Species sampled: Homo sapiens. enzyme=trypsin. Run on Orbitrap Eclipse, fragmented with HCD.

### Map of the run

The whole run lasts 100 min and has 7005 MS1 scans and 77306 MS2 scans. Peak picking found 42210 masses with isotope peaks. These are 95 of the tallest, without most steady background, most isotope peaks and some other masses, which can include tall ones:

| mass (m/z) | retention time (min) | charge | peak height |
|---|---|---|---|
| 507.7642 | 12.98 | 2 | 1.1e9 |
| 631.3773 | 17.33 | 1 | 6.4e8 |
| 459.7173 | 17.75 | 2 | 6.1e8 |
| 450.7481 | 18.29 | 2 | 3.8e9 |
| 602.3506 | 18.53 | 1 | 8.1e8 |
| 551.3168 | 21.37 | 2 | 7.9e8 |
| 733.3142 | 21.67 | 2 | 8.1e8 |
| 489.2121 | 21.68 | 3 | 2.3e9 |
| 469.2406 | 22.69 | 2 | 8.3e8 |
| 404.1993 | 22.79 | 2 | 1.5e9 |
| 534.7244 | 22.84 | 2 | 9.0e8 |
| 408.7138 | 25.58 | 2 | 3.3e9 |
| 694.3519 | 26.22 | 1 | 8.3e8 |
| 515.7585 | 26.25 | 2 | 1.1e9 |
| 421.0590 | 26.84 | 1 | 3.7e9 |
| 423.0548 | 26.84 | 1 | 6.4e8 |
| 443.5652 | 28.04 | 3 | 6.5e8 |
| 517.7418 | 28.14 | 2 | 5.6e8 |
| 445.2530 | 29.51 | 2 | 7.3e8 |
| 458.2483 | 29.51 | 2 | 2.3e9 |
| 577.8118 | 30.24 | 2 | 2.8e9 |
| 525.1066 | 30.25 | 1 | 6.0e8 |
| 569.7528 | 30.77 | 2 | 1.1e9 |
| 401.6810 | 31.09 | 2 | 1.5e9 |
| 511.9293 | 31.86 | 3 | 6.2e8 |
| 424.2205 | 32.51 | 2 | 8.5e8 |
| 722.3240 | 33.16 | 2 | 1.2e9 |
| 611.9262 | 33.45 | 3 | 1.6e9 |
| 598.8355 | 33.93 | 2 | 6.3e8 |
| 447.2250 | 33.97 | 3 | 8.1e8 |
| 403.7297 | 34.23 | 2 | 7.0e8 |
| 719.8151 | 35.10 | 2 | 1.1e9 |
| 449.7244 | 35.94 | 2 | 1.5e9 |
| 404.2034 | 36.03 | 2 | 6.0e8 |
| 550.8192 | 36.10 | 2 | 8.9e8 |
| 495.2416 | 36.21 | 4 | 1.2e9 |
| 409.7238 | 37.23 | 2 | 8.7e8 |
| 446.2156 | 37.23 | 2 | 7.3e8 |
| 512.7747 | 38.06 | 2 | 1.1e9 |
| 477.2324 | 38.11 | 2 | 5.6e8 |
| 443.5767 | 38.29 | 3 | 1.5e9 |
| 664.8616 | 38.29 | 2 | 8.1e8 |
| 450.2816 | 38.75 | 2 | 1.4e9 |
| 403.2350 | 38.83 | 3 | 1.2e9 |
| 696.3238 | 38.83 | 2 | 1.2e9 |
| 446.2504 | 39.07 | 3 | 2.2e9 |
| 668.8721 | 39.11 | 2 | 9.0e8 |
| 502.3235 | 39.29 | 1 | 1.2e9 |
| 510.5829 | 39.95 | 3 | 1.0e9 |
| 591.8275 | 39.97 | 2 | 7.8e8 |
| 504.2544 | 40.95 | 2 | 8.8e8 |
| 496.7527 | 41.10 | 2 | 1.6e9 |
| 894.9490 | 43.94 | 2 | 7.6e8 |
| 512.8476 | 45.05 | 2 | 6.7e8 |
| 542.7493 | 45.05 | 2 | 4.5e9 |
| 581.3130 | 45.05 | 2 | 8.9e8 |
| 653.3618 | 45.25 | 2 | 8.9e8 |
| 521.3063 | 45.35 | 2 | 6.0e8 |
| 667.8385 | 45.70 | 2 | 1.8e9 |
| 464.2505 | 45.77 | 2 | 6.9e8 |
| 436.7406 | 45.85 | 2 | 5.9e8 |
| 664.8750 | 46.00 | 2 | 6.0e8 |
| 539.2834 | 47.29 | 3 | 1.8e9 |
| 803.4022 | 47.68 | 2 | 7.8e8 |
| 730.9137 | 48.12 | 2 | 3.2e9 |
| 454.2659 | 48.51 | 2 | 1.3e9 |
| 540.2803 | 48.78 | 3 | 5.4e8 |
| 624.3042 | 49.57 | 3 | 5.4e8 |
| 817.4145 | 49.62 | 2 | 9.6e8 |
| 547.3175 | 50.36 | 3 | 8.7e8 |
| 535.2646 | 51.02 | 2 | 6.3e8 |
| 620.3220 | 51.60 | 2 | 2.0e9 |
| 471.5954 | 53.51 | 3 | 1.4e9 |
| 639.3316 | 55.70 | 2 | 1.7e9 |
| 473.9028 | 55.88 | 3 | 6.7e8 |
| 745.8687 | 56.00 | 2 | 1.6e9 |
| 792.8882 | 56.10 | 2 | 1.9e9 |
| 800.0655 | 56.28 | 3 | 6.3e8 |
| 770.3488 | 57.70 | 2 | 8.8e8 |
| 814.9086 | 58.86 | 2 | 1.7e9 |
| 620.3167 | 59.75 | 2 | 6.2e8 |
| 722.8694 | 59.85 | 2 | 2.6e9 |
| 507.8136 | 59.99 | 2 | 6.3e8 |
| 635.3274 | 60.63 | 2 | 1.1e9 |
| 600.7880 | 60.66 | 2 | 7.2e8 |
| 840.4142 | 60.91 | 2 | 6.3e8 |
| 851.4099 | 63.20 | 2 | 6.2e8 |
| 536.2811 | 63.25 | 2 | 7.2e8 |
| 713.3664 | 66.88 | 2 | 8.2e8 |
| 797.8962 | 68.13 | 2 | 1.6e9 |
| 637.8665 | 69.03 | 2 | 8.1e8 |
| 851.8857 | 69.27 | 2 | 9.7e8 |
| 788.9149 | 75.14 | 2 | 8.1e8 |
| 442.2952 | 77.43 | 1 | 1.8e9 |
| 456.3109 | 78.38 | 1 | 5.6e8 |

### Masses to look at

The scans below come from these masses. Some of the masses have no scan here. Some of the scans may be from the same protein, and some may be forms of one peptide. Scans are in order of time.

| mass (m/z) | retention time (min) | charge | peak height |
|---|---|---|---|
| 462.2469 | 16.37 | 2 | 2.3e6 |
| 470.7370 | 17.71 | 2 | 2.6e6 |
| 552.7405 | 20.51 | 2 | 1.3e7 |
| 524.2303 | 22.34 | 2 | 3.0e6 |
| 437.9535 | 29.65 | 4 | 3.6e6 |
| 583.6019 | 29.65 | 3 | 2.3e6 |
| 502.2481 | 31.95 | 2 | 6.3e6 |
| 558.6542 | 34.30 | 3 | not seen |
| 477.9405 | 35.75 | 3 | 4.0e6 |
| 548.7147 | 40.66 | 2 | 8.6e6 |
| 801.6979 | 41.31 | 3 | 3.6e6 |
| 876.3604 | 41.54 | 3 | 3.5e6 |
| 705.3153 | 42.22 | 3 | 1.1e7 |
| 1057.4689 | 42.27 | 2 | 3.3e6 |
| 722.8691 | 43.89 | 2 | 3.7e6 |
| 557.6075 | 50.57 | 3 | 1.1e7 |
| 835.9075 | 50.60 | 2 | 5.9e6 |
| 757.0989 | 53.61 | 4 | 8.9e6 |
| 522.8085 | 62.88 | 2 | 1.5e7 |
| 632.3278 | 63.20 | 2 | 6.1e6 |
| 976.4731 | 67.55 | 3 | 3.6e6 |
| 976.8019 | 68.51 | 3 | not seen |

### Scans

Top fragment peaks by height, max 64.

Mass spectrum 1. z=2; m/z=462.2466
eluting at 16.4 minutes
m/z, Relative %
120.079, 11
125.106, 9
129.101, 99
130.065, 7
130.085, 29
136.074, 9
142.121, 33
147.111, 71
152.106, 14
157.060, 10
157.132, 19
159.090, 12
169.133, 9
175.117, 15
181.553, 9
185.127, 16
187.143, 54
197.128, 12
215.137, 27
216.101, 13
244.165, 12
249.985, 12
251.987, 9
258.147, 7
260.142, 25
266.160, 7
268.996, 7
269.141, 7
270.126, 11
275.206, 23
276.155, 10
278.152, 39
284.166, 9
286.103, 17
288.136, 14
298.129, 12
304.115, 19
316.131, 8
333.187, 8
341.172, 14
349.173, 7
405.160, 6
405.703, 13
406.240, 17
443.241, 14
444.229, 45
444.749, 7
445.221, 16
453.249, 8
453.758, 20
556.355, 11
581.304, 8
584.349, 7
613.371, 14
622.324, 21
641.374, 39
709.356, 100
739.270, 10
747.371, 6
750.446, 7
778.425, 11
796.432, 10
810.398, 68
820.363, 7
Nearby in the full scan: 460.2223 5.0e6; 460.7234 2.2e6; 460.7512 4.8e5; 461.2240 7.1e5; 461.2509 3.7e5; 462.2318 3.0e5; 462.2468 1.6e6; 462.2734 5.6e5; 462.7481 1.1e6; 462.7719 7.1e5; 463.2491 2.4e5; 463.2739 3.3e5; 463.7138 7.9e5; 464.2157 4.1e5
Candidate: LTSSEMKK, 0.99
Protein: Coagulation factor V (F5, P12259)
Assigned peaks: 709.356 y6, 129.101 y1-18, 147.111 y1, 810.398 y7, 187.143 a2, 130.085 y1-17, 215.137 b2, 275.206 y2, 622.324 y5, 406.240 y3, 405.703 y7(2+), 197.128 b2-18, 405.160 int(TSSE)

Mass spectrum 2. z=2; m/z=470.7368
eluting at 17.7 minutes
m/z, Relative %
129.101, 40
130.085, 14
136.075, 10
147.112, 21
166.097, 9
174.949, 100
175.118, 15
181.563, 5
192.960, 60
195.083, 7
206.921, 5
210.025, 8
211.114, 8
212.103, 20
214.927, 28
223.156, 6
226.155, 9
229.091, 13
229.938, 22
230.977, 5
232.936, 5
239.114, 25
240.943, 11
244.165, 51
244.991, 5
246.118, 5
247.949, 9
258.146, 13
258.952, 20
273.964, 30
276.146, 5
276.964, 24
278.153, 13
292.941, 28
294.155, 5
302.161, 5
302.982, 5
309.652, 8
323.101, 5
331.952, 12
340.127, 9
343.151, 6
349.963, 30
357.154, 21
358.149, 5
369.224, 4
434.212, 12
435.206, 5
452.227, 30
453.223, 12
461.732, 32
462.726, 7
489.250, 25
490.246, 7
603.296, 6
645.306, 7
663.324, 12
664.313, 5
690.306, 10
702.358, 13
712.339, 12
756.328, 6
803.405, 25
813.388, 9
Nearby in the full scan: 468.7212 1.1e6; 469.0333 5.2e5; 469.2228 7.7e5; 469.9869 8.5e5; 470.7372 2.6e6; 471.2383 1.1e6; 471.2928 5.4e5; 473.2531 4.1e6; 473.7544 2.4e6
Candidate: HTVNPNMK, 0.99
Protein: Coagulation factor V (F5, P12259)
Assigned peaks: 129.101 y1-18, 461.732 prec-18(2+), 452.227 b4, 803.405 y7, 489.250 y4, 239.114 b2, 147.112 y1, 130.085 y1-17, 278.153 y2, 702.358 y6, 663.324 b6, 434.212 b4-18, 645.306 b6-18, 603.296 y5, 435.206 b4-17

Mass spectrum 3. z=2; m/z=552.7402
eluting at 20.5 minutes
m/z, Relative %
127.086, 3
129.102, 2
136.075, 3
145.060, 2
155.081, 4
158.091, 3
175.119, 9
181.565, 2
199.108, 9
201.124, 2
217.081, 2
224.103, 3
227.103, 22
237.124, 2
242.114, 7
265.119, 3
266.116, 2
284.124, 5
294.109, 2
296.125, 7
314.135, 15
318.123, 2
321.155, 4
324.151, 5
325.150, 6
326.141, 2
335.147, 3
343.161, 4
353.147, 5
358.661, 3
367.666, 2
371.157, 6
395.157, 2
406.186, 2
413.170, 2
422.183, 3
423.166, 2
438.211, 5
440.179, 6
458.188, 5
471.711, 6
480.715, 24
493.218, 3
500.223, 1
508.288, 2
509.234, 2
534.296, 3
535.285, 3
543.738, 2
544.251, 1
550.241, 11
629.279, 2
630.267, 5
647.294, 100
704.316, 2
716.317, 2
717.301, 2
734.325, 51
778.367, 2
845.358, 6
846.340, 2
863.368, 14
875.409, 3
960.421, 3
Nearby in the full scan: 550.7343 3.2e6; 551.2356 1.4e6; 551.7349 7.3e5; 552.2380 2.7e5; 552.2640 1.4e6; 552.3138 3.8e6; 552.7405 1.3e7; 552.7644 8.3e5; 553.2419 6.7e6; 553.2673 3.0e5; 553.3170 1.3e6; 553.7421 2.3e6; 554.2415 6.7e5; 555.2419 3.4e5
Candidate: SGPESPGSAC(cam)R, 0.99
Protein: Coagulation factor V (F5, P12259)
Assigned peaks: 647.294 y6, 734.325 y7, 480.715 y9(2+), 227.103 int(PE), 314.135 int(PES), 863.368 y8, 550.241 y5, 199.108 int(PE-28), 175.119 y1, 242.114 b3, 296.125 int(PES-18), 471.711 y9-18(2+), 845.358 y8-18, 440.179 b5-18, 371.157 b4, 284.124 int(GPE), 458.188 b5, 324.151 y6(2+), 630.267 y6-17, 353.147 b4-18, 155.081 int(GP), 343.161 a4, 493.218 y4, 960.421 y9, 127.086 int(GP-28), 224.103 b3-18, 358.661 y7-18(2+), 158.091 y1-17, 335.147 y2, 716.317 y7-18, 543.738 prec-18(2+), 367.666 y7(2+), 406.186 y3, 318.123 y2-17, 266.116 int(GPE-18), 217.081 int(ES), 717.301 y7-17, 629.279 y6-18, 846.340 y8-17, 145.060 b2, 500.223 y10-18(2+)

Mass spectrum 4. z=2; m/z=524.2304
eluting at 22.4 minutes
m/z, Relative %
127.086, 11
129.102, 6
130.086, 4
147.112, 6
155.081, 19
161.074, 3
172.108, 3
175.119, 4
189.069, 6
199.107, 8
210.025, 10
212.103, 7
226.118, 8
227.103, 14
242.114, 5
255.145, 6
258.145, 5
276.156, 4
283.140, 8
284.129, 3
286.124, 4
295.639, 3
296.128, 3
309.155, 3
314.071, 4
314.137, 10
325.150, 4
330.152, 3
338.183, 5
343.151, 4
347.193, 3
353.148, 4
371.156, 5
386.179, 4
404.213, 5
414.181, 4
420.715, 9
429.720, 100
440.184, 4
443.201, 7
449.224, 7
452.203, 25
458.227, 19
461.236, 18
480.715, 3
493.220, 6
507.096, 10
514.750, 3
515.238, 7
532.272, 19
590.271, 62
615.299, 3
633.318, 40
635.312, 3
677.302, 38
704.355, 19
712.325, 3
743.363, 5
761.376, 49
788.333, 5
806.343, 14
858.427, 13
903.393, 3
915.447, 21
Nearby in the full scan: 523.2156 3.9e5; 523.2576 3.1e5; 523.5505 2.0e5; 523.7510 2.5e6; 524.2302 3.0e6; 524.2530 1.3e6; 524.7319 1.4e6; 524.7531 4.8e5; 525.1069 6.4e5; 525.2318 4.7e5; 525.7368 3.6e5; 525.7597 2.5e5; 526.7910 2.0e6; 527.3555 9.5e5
Against scan 3, this peptide measures about 57.02 Da lighter. The peaks in common include scan 3's b3, b4 and y1. Shifted by that mass, divided by the ion's charge: that scan's y5 to 493.220, y6 to 590.271, y6(2+) to 295.639, y7 to 677.302, y8 to 806.343.
Candidate: SGPESPGSACR, 0.99
Protein: Coagulation factor V (F5, P12259)
Assigned peaks: 590.271 y6, 677.302 y7, 452.203 y9(2+), 806.343 y8, 314.137 int(PES), 443.201 y9-18(2+), 493.220 y5, 242.114 b3, 371.156 b4, 788.333 y8-18, 175.119 y1, 353.148 b4-18, 295.639 y6(2+), 903.393 y9, 480.715 y10(2+), 330.152 y7-18(2+)

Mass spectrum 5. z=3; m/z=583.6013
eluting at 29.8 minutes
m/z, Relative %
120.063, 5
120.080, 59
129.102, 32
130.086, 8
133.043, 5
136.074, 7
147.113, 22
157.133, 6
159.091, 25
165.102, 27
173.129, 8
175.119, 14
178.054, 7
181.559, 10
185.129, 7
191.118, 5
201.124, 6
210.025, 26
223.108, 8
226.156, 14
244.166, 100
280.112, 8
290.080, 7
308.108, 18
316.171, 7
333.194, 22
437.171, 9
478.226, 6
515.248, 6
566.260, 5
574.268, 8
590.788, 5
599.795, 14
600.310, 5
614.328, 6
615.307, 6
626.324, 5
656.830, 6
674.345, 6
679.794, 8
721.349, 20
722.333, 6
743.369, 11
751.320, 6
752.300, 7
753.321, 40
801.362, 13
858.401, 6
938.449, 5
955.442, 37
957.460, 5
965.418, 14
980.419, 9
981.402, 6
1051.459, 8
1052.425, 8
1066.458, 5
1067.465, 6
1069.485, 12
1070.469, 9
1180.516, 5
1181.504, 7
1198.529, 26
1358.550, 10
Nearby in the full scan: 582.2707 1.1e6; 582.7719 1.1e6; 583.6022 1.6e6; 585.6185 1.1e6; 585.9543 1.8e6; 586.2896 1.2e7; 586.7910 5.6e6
Candidate: FC(cam)ENPDEVKRDDPK, 0.90
Protein: Coagulation factor V (F5, P12259)
Assigned peaks: 244.166 y2, 120.080 Imm-F, 753.321 b12(2+), 129.102 y1-18, 147.113 y1, 721.349 y12(2+), 308.108 b2, 226.156 y2-18, 801.362 y13(2+), 130.086 y1-17, 280.112 a2, 656.830 y11(2+), 133.043 Imm-C(cam)

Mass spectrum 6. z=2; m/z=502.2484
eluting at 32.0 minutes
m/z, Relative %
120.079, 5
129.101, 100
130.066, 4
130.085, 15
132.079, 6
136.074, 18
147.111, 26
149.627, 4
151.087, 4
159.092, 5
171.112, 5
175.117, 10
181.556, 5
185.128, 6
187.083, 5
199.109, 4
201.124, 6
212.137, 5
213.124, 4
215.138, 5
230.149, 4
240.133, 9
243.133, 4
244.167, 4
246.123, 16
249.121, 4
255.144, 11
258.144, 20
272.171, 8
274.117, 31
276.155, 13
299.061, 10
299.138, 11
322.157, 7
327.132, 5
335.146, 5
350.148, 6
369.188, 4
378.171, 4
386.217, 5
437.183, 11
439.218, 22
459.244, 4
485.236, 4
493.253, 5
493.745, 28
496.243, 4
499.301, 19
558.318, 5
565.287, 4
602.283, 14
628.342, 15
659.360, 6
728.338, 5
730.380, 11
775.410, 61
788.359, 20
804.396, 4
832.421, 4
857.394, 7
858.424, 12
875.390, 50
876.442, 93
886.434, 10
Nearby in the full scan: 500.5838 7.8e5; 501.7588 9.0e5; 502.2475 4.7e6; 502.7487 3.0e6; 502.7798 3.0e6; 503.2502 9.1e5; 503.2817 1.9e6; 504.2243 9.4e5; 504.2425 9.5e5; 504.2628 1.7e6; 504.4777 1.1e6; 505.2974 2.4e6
Candidate: KSWYYEK, 0.99
Protein: Coagulation factor V (F5, P12259)
Assigned peaks: 129.101 y1-18, 875.390 y6, 147.111 y1, 439.218 y3, 788.359 y5, 258.144 y2-18, 136.074 Imm-Y, 130.085 y1-17, 602.283 y4, 276.155 y2, 437.183 int(SWY), 159.092 Imm-W, 728.338 b5, 199.109 b2-17
Further peaks fit a co-eluting peptide: KTFEINPR, charge 2, m/z 502.78; its peaks: 175.117 y1, 230.149 b2, 272.171 y2, 386.217 y3, 499.301 y4, 628.342 y5, 775.410 y6

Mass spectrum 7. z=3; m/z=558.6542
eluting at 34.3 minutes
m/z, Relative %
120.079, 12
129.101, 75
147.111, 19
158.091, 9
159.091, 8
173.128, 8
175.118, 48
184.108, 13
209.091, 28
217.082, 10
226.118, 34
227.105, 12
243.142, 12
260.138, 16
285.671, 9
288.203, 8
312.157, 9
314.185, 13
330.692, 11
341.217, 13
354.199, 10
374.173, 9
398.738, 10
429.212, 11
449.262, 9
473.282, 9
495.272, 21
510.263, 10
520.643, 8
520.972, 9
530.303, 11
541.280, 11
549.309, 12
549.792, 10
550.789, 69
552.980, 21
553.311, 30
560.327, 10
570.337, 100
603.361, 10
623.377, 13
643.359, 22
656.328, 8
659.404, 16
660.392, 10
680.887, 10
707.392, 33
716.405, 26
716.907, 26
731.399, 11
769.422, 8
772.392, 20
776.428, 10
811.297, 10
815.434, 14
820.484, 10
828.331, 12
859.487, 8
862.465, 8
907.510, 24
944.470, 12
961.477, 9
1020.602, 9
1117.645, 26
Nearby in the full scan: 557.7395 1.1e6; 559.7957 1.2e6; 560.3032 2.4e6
Candidate: NKADKPLSIHPQGIR, 0.99
Protein: Coagulation factor V (F5, P12259)
Assigned peaks: 570.337 y5, 175.118 y1, 226.118 b2-17, 707.392 y6, 553.311 y5-17, 716.907 y13(2+) M+1, 1117.645 y10, 716.405 y13(2+), 907.510 y8, 552.980 prec-17(3+), 314.185 b3, 623.377 y11(2+), 243.142 b2, 429.212 b4, 820.484 y7, 354.199 y6(2+), 680.887 y12(2+), 1020.602 y9, 285.671 y5(2+), 473.282 y4, 158.091 y1-17, 288.203 y2

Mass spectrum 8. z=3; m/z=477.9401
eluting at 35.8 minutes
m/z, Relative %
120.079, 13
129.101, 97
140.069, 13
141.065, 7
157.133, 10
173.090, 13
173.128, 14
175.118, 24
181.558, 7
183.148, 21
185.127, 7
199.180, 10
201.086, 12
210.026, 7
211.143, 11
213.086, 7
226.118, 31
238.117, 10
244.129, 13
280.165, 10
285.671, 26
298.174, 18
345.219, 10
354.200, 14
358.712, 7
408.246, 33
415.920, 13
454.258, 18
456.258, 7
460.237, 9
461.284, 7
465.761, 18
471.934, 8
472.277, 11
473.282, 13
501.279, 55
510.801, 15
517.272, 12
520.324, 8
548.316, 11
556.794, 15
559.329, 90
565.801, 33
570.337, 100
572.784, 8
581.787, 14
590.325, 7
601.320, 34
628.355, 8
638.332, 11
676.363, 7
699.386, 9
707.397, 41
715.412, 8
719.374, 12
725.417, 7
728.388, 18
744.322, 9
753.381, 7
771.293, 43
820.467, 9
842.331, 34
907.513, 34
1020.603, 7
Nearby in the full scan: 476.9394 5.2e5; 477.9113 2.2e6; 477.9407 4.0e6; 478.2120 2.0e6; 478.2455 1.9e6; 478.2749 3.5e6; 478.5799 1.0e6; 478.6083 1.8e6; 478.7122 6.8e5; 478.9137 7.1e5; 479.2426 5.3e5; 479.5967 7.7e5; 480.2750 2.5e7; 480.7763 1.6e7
Compared with scan 7, this peptide measures about 242.14 Da lighter. Shared peaks include scan 7's y4, y5, y5(2+), y6, y6(2+), y7, y8 and y9.
Candidate: ADKPLSIHPQGIR, 0.99
Protein: Coagulation factor V (F5, P12259)
Assigned peaks: 570.337 y5, 559.329 y10(2+), 707.397 y6, 907.513 y8, 285.671 y5(2+), 175.118 y1, 298.174 int(PLS), 454.258 y8(2+), 510.801 y9(2+), 354.200 y6(2+), 415.920 y11(3+), 473.282 y4, 548.316 int(PLSIH), 280.165 int(PLS-18), 345.219 y3, 820.467 y7, 471.934 prec-18(3+), 725.417 b7, 456.258 y4-17, 1020.603 y9

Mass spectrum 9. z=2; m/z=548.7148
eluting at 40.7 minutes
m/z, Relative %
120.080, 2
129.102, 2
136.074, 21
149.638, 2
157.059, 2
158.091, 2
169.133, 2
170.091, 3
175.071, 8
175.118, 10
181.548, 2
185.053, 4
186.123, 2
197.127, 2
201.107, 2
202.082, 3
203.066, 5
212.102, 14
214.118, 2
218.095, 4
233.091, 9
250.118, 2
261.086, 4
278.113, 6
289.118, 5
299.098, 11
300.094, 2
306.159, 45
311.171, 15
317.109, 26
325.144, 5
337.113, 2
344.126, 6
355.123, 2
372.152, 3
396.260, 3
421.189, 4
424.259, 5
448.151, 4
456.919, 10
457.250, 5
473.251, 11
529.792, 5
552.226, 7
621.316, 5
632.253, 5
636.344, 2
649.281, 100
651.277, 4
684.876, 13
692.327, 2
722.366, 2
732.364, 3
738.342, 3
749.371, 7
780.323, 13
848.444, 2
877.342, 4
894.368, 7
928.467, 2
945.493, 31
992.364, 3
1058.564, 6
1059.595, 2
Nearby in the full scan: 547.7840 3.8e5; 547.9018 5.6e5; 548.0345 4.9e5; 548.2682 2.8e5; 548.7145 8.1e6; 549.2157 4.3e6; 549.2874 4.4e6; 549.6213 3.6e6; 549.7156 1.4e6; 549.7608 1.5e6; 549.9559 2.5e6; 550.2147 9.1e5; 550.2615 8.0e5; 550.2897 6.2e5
Candidate: DSNMPMDMR, 0.99
Protein: Coagulation factor V (F5, P12259)
Assigned peaks: 649.281 y5, 306.159 y2, 317.109 b3, 780.323 y6, 299.098 b3-18, 175.118 y1, 175.071 a2, 552.226 y4, 894.368 y7, 344.126 int(PMD), 203.066 b2, 325.144 y5(2+), 289.118 a3, 632.253 y5-17, 877.342 y7-17, 421.189 y3, 448.151 b4, 185.053 b2-18, 202.082 int(SN), 158.091 y1-17
Further peaks fit a co-eluting peptide: YNPNVLPVQC(cam)TGKR, charge 3, m/z 549.29; its peaks: 278.113 b2, 621.316 y5, 749.371 y6, 848.444 y7, 945.493 y8

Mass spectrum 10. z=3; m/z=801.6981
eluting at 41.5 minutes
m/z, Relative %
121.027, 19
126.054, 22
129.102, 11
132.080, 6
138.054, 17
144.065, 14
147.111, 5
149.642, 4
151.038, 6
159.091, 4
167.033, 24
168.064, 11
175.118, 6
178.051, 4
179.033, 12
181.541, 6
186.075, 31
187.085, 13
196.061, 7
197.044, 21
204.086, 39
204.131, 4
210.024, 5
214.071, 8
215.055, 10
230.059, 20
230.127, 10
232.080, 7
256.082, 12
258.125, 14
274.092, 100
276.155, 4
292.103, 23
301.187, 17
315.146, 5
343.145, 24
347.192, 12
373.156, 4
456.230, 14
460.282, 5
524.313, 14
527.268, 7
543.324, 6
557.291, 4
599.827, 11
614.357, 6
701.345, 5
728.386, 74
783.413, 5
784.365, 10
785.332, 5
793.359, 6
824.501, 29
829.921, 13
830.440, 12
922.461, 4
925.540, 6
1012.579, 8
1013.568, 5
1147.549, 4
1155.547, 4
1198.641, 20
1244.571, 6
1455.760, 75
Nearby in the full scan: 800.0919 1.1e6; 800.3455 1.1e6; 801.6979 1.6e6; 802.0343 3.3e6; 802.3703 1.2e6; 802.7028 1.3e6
Candidate: AWGESTPLANKPGK, carrying O-linked sugar of composition HexNAc1Hex1NeuAc2 (+947.323 Da) at an undetermined site, 0.90
Protein: Coagulation factor V (F5, P12259)
Assigned peaks: 274.092 NeuAc-H2O oxonium, 1455.760 Y0, 728.386 Y0(2+), 204.086 HexNAc oxonium, 186.075 HexNAc-H2O oxonium, 824.501 y8, 292.103 NeuAc oxonium, 1198.641 y12, 301.187 y3, 138.054 HexNAc fragment oxonium, 258.125 b2, 144.065 HexNAc fragment oxonium, 829.921 Y1(2+), 599.827 y12(2+), 129.102 y1-18, 168.064 HexNAc-2H2O oxonium, 230.127 a2, 1012.579 y10, 543.324 y5, 614.357 y6, 925.540 y9, 315.146 b3, 147.111 y1, 204.131 y2, 159.091 Imm-W

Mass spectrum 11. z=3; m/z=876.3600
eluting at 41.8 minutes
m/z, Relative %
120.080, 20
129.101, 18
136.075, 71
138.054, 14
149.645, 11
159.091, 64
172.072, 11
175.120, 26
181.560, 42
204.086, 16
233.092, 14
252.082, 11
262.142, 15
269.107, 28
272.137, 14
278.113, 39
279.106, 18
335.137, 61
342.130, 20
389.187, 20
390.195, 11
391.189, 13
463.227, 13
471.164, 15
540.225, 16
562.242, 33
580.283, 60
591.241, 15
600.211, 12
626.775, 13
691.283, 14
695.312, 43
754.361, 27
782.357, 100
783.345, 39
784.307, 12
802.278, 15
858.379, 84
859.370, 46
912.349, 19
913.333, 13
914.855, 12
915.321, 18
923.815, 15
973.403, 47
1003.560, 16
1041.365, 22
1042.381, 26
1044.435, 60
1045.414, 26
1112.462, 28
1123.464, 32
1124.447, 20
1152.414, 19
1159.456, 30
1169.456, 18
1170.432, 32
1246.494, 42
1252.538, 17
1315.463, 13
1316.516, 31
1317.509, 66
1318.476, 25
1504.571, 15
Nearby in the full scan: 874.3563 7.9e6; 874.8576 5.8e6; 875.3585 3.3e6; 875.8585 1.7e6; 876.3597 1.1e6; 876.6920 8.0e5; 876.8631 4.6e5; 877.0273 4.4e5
Candidate: MHDRLEPEDEESDADYDYQNR, 0.99
Protein: Coagulation factor V (F5, P12259)
Assigned peaks: 782.357 b6, 858.379 y6, 136.075 Imm-Y, 580.283 y4, 1044.435 y8, 973.403 y7, 695.312 y5, 1246.494 y10, 562.242 b9(2+), 1123.464 b9, 1159.456 y9, 269.107 b2, 754.361 a6, 175.120 y1, 342.130 int(PED), 1252.538 b10, 540.225 b4, 1504.571 y12, 691.283 b11(2+), 272.137 y2-17, 626.775 b10(2+), 600.211 int(PEDEE), 914.855 y15-17(2+)

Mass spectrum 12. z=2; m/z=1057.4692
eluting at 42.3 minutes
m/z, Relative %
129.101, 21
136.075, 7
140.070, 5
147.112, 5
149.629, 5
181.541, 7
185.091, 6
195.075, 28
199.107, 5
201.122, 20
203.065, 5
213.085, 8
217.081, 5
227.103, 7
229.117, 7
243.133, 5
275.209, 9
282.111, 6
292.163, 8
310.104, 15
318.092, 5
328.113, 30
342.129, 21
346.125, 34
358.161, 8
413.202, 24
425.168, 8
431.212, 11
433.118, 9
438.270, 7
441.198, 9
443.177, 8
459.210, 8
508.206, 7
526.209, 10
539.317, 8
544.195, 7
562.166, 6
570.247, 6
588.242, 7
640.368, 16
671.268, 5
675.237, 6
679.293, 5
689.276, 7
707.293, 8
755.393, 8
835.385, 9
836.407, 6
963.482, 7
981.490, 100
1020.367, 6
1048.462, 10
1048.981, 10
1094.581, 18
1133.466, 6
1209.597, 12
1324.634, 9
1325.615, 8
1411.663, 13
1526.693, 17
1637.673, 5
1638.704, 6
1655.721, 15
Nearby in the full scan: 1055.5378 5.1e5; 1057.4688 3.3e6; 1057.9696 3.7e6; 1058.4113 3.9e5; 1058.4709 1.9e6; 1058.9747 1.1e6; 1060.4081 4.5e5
Candidate: ETDIEDSDDIPEDTTYKK, 0.99
Protein: Coagulation factor V (F5, P12259)
Assigned peaks: 981.490 y8, 346.125 b3, 328.113 b3-18, 129.101 y1-18, 342.129 int(PED), 201.122 int(DI-28), 1094.581 y9, 1526.693 y13, 640.368 y5, 1655.721 y14, 1411.663 y12, 1209.597 y10, 431.212 a4, 1048.462 prec-18(2+), 441.198 b4-18, 433.118 int(DSDD), 1324.634 y11, 275.209 y2, 443.177 int(PEDT), 539.317 y4, 213.085 b2-18, 459.210 b4, 707.293 int(PEDTTY), 755.393 y6, 358.161 int(DIE), 229.117 int(DI), 963.482 y8-18, 227.103 int(PE), 588.242 b5, 136.075 Imm-Y, 438.270 y3, 1020.367 b9, 570.247 b5-18, 1133.466 b10, 1638.704 y14-17, 318.092 int(DSD), 147.112 y1, 217.081 int(TD), 199.107 int(PE-28), 203.065 int(DS), 243.133 int(IE)

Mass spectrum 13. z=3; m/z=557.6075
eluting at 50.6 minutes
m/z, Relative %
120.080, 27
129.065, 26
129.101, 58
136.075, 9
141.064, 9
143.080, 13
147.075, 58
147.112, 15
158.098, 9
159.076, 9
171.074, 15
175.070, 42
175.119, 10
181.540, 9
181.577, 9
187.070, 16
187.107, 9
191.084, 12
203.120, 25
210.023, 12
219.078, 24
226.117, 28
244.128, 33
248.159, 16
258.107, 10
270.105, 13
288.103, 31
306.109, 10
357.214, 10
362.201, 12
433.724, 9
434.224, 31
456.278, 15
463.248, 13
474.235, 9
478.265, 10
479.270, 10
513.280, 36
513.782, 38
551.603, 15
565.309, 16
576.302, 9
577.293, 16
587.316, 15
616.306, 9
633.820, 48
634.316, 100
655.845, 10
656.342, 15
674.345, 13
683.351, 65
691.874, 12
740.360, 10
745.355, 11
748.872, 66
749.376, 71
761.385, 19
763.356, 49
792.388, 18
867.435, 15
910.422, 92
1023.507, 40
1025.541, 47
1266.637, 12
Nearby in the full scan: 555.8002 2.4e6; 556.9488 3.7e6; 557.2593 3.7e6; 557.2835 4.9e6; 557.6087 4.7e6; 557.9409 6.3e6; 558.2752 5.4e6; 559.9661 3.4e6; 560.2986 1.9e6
Candidate: SSMVDKIFEGNTNTK, 0.99
Protein: Coagulation factor V (F5, P12259)
Assigned peaks: 634.316 y6, 910.422 y8, 749.376 y13(2+) M+1, 748.872 y13(2+), 683.351 y12(2+), 147.075 a2, 129.101 y1-18, 763.356 y7, 633.820 y11(2+), 175.070 b2, 1023.507 y9, 244.128 int(DK), 288.103 b3-18, 120.080 Imm-F, 219.078 int(SM), 761.385 b7, 792.388 y14(2+), 577.293 y5, 187.070 int(EG), 248.159 y2, 147.112 y1, 551.603 prec-18(3+), 456.278 int(VDKI), 674.345 y12-18(2+), 463.248 y4, 362.201 y3, 1266.637 y11, 191.084 int(SM-28), 745.355 y7-18, 306.109 b3, 357.214 int(DKI), 740.360 y13-17(2+), 576.302 y10(2+), 159.076 int(EG-28), 474.235 int(MVDK), 616.306 y6-18

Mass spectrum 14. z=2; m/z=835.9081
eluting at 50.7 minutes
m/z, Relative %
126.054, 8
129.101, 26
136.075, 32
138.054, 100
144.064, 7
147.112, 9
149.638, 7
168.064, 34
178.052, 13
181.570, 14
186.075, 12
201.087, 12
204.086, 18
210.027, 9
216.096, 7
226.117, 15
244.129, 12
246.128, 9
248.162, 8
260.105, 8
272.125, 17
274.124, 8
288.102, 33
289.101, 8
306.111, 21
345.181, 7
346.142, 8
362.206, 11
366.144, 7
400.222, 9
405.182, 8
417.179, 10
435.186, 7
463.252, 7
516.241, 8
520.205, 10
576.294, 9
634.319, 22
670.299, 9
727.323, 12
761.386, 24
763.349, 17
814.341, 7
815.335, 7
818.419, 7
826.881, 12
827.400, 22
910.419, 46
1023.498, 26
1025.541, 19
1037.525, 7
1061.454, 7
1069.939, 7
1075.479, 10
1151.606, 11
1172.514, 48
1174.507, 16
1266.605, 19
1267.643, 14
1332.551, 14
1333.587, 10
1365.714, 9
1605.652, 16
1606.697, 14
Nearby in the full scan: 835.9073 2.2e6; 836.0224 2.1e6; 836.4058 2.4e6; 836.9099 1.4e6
Same neutral mass as scan 13, at another charge and at about the same time. Shared peaks include scan 13's y1, y2, y3, y4, y6, y7, y8 and y9.
Candidate: SSMVDKIFEGNTNTK, 0.99
Protein: Coagulation factor V (F5, P12259)
Assigned peaks: 910.419 y8, 288.102 b3-18, 129.101 y1-18, 1023.498 y9, 761.386 b7, 634.319 y6, 827.400 prec-17(2+), 306.111 b3, 763.349 y7, 1151.606 y10, 362.206 y3, 520.205 b5, 1365.714 y12, 147.112 y1, 405.182 b4, 346.142 int(MVD), 248.162 y2, 345.181 y3-17, 463.252 y4

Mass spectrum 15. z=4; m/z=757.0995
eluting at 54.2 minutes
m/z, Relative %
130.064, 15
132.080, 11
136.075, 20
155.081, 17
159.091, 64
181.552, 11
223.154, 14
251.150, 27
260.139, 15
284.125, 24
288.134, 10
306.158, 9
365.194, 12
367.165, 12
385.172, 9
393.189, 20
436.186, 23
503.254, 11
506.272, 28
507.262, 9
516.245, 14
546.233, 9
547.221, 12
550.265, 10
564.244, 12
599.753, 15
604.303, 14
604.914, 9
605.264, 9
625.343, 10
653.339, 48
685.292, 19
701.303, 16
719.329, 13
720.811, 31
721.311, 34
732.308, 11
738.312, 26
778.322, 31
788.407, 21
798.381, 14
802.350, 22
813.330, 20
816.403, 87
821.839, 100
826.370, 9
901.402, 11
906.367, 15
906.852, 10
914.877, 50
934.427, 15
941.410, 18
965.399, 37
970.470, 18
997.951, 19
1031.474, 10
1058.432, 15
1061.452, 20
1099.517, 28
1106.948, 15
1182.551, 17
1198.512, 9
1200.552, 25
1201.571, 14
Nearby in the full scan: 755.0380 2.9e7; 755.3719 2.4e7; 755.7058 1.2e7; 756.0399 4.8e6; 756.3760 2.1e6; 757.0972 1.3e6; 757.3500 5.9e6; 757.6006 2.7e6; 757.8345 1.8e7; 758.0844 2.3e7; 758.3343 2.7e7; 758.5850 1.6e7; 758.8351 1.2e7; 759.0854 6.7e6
Candidate: HLSQDTGSPSGMRPWEDLPSQDTGSPSR, 0.90
Protein: Coagulation factor V (F5, P12259)
Assigned peaks: 159.091 Imm-W, 251.150 b2, 997.951 b18(2+), 941.410 b17(2+), 934.427 y9, 223.154 a2, 516.245 y10(2+), 604.303 y6, 719.329 y7, 564.244 b5-17, 503.254 y5, 1031.474 y10, 1198.512 b12, 826.370 b8
Further peaks fit a co-eluting peptide: SPAHLFYPGETWSDAGNHC(cam)VTHQC(cam)EK, charge 4, m/z 757.83; its peaks: 393.189 b4, 436.186 y3, 506.272 b5, 653.339 b6, 701.303 y5, 802.350 y6, 816.403 b7, 970.470 b9, 1061.452 y8, 1099.517 b10

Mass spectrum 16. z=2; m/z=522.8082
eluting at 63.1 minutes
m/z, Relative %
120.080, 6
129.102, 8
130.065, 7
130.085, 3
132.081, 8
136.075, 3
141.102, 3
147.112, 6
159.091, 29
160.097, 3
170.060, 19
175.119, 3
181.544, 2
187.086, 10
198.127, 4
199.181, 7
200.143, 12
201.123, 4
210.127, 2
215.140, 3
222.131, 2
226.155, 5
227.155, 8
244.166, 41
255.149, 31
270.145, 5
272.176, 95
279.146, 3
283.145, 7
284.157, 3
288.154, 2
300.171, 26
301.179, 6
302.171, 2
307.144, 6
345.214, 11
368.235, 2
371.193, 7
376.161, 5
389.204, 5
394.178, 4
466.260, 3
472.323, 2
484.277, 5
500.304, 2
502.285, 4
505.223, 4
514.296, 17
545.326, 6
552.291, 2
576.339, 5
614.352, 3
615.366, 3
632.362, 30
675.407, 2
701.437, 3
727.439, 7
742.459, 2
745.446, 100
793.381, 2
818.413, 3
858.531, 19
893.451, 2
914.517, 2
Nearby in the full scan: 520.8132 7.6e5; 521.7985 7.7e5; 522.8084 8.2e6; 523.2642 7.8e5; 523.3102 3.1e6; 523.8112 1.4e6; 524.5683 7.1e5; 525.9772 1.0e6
Candidate: WIISSLTPK, 0.99
Protein: Coagulation factor V (F5, P12259)
Assigned peaks: 745.446 y7, 272.176 a2, 244.166 y2, 632.362 y6, 159.091 Imm-W, 300.171 b2, 858.531 y8, 514.296 prec-17(2+), 345.214 y3, 129.102 y1-18, 727.439 y7-18, 147.112 y1, 545.326 y5, 270.145 int(ISS-18), 226.155 y2-18, 389.204 int(SSLT), 201.123 int(IS), 614.352 y6-18, 215.140 int(LT), 130.085 y1-17, 288.154 int(ISS), 302.171 int(SLT)

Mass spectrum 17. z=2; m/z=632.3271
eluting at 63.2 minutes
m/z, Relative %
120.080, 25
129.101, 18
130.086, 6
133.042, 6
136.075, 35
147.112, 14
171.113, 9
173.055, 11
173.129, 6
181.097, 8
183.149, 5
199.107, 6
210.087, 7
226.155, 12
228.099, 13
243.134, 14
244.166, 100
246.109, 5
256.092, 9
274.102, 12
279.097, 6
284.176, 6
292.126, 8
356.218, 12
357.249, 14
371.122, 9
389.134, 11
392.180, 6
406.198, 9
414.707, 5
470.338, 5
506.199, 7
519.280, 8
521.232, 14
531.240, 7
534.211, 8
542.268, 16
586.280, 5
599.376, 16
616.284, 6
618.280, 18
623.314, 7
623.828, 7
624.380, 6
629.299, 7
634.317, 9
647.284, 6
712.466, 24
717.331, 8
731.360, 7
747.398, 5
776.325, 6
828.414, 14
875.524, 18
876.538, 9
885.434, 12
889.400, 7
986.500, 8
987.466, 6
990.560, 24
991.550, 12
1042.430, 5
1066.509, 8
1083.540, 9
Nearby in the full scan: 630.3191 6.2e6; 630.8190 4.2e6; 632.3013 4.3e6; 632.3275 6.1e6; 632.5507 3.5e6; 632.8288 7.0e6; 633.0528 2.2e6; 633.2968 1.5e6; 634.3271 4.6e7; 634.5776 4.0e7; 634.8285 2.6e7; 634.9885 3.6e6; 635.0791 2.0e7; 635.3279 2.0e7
Candidate: DGTDYIEIIPK, 0.99
Protein: Coagulation factor V (F5, P12259)
Assigned peaks: 244.166 y2, 136.075 Imm-Y, 990.560 y8, 712.466 y6, 875.524 y7, 129.101 y1-18, 599.376 y5, 357.249 y3, 147.112 y1, 243.134 int(IE), 226.155 y2-18, 356.218 int(IEI), 274.102 b3, 173.055 b2, 389.134 b4, 256.092 b3-18, 371.122 b4-18, 406.198 int(YIE), 519.280 int(YIEI), 623.314 prec-18(2+), 889.400 b8-18, 392.180 int(DYI), 130.086 y1-17, 279.097 int(DY), 470.338 y4, 246.109 a3

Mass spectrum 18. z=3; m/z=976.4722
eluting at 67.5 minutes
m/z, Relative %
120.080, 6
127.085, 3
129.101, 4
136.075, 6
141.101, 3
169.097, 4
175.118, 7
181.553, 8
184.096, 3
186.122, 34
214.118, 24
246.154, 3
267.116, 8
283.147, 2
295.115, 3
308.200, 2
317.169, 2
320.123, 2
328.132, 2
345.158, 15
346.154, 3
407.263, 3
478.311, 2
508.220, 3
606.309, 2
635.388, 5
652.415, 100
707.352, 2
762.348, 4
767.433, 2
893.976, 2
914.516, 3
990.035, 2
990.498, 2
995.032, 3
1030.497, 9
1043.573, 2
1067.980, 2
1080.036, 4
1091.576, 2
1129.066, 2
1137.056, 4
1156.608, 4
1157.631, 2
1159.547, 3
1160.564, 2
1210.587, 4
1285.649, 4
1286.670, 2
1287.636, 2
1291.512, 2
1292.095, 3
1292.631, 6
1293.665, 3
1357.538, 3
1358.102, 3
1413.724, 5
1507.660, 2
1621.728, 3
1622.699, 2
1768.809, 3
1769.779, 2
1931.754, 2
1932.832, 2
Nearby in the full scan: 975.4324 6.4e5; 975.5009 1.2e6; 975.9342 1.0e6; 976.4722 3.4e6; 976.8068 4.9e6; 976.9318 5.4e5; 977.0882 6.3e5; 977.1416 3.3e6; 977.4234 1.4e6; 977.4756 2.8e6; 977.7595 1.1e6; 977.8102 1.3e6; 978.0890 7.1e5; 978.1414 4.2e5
Candidate: NVMYFNGNSDASTIKENQFDPPIVAR, 0.99
Protein: Coagulation factor V (F5, P12259)
Assigned peaks: 652.415 y6, 186.122 a2, 214.118 b2, 345.158 b3, 175.118 y1, 136.075 Imm-Y, 120.080 Imm-F, 1413.724 y12, 635.388 y6-17, 1210.587 y22(2+), 1156.608 y10, 1285.649 y11, 1137.056 y21(2+), 1080.036 y20(2+), 508.220 b4, 1292.095 b23(2+), 914.516 y8, 246.154 y2, 407.263 int(PPIV), 767.433 y7, 328.132 b3-17

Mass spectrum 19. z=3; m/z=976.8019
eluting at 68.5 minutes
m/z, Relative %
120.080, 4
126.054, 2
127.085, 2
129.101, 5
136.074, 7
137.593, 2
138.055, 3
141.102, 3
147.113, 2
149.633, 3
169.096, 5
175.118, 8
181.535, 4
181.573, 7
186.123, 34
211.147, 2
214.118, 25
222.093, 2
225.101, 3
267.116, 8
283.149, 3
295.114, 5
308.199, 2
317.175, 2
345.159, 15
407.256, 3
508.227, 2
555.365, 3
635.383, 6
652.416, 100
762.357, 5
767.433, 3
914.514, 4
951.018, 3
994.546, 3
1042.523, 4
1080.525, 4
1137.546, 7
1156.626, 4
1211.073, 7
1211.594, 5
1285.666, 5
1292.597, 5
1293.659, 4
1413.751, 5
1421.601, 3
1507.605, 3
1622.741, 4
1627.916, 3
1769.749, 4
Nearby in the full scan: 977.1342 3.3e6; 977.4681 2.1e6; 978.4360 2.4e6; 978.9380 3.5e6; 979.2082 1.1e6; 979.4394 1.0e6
Candidate: NVMYFNGN(deam)SDASTIKENQFDPPIVAR, 0.50; alternatively NVMYFN(deam)GNSDASTIKENQFDPPIVAR, 0.40
Protein: Coagulation factor V (F5, P12259)
Assigned peaks, assuming the first: 652.416 y6, 186.123 a2, 214.118 b2, 345.159 b3, 175.118 y1, 267.116 int(MY-28), 1211.073 y22(2+), 1137.546 y21(2+), 136.074 Imm-Y, 635.383 y6-17, 1292.597 b23(2+), 1413.751 y12, 295.114 int(MY), 1285.666 y11, 914.514 y8, 1080.525 y20(2+), 120.080 Imm-F, 1156.626 y10, 767.433 y7, 555.365 y5, 508.227 b4, 308.199 int(PPI)

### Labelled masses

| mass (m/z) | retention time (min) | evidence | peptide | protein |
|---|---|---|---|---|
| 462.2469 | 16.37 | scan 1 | LTSSEMKK | F5 |
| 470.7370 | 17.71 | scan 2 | HTVNPNMK | F5 |
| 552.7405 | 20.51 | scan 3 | SGPESPGSAC(cam)R | F5 |
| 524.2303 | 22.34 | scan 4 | SGPESPGSACR | F5 |
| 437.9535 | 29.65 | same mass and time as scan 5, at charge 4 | FC(cam)ENPDEVKRDDPK | F5 |
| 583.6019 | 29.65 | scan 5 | FC(cam)ENPDEVKRDDPK | F5 |
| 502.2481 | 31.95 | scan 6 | KSWYYEK | F5 |
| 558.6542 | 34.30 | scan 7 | NKADKPLSIHPQGIR | F5 |
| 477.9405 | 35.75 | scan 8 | ADKPLSIHPQGIR | F5 |
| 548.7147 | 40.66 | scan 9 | DSNMPMDMR | F5 |
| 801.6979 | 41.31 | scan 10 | AWGESTPLANKPGK + O-linked sugar of composition HexNAc1Hex1NeuAc2 (+947.323 Da) (site open) | F5 |
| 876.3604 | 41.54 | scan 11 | MHDRLEPEDEESDADYDYQNR | F5 |
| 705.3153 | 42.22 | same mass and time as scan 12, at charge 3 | ETDIEDSDDIPEDTTYKK | F5 |
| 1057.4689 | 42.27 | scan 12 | ETDIEDSDDIPEDTTYKK | F5 |
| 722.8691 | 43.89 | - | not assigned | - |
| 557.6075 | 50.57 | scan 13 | SSMVDKIFEGNTNTK | F5 |
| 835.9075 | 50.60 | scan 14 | SSMVDKIFEGNTNTK | F5 |
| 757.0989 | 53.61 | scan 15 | HLSQDTGSPSGMRPWEDLPSQDTGSPSR | F5 |
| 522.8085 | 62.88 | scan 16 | WIISSLTPK | F5 |
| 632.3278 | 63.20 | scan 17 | DGTDYIEIIPK | F5 |
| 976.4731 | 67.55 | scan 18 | NVMYFNGNSDASTIKENQFDPPIVAR | F5 |
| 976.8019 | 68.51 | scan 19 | NVMYFNGN(deam)SDASTIKENQFDPPIVAR (site uncertain) | F5 |

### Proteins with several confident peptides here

- Scans 1, 2, 3, 4, 5, 6, 7, 8, 9, 10, 11, 12, 13, 14, 15, 16, 17, 18 and 19: 16 peptides of Coagulation factor V (F5, P12259). These scans cover residues 104-118, 306-314, 407-414, 566-579, 709-729, 893-920, 981-994, 1518-1528, 1600-1617, 1716-1726, 1759-1767, 1780-1786, 1794-1801, 2014-2039 and 2171-2185 of its 2224 residues.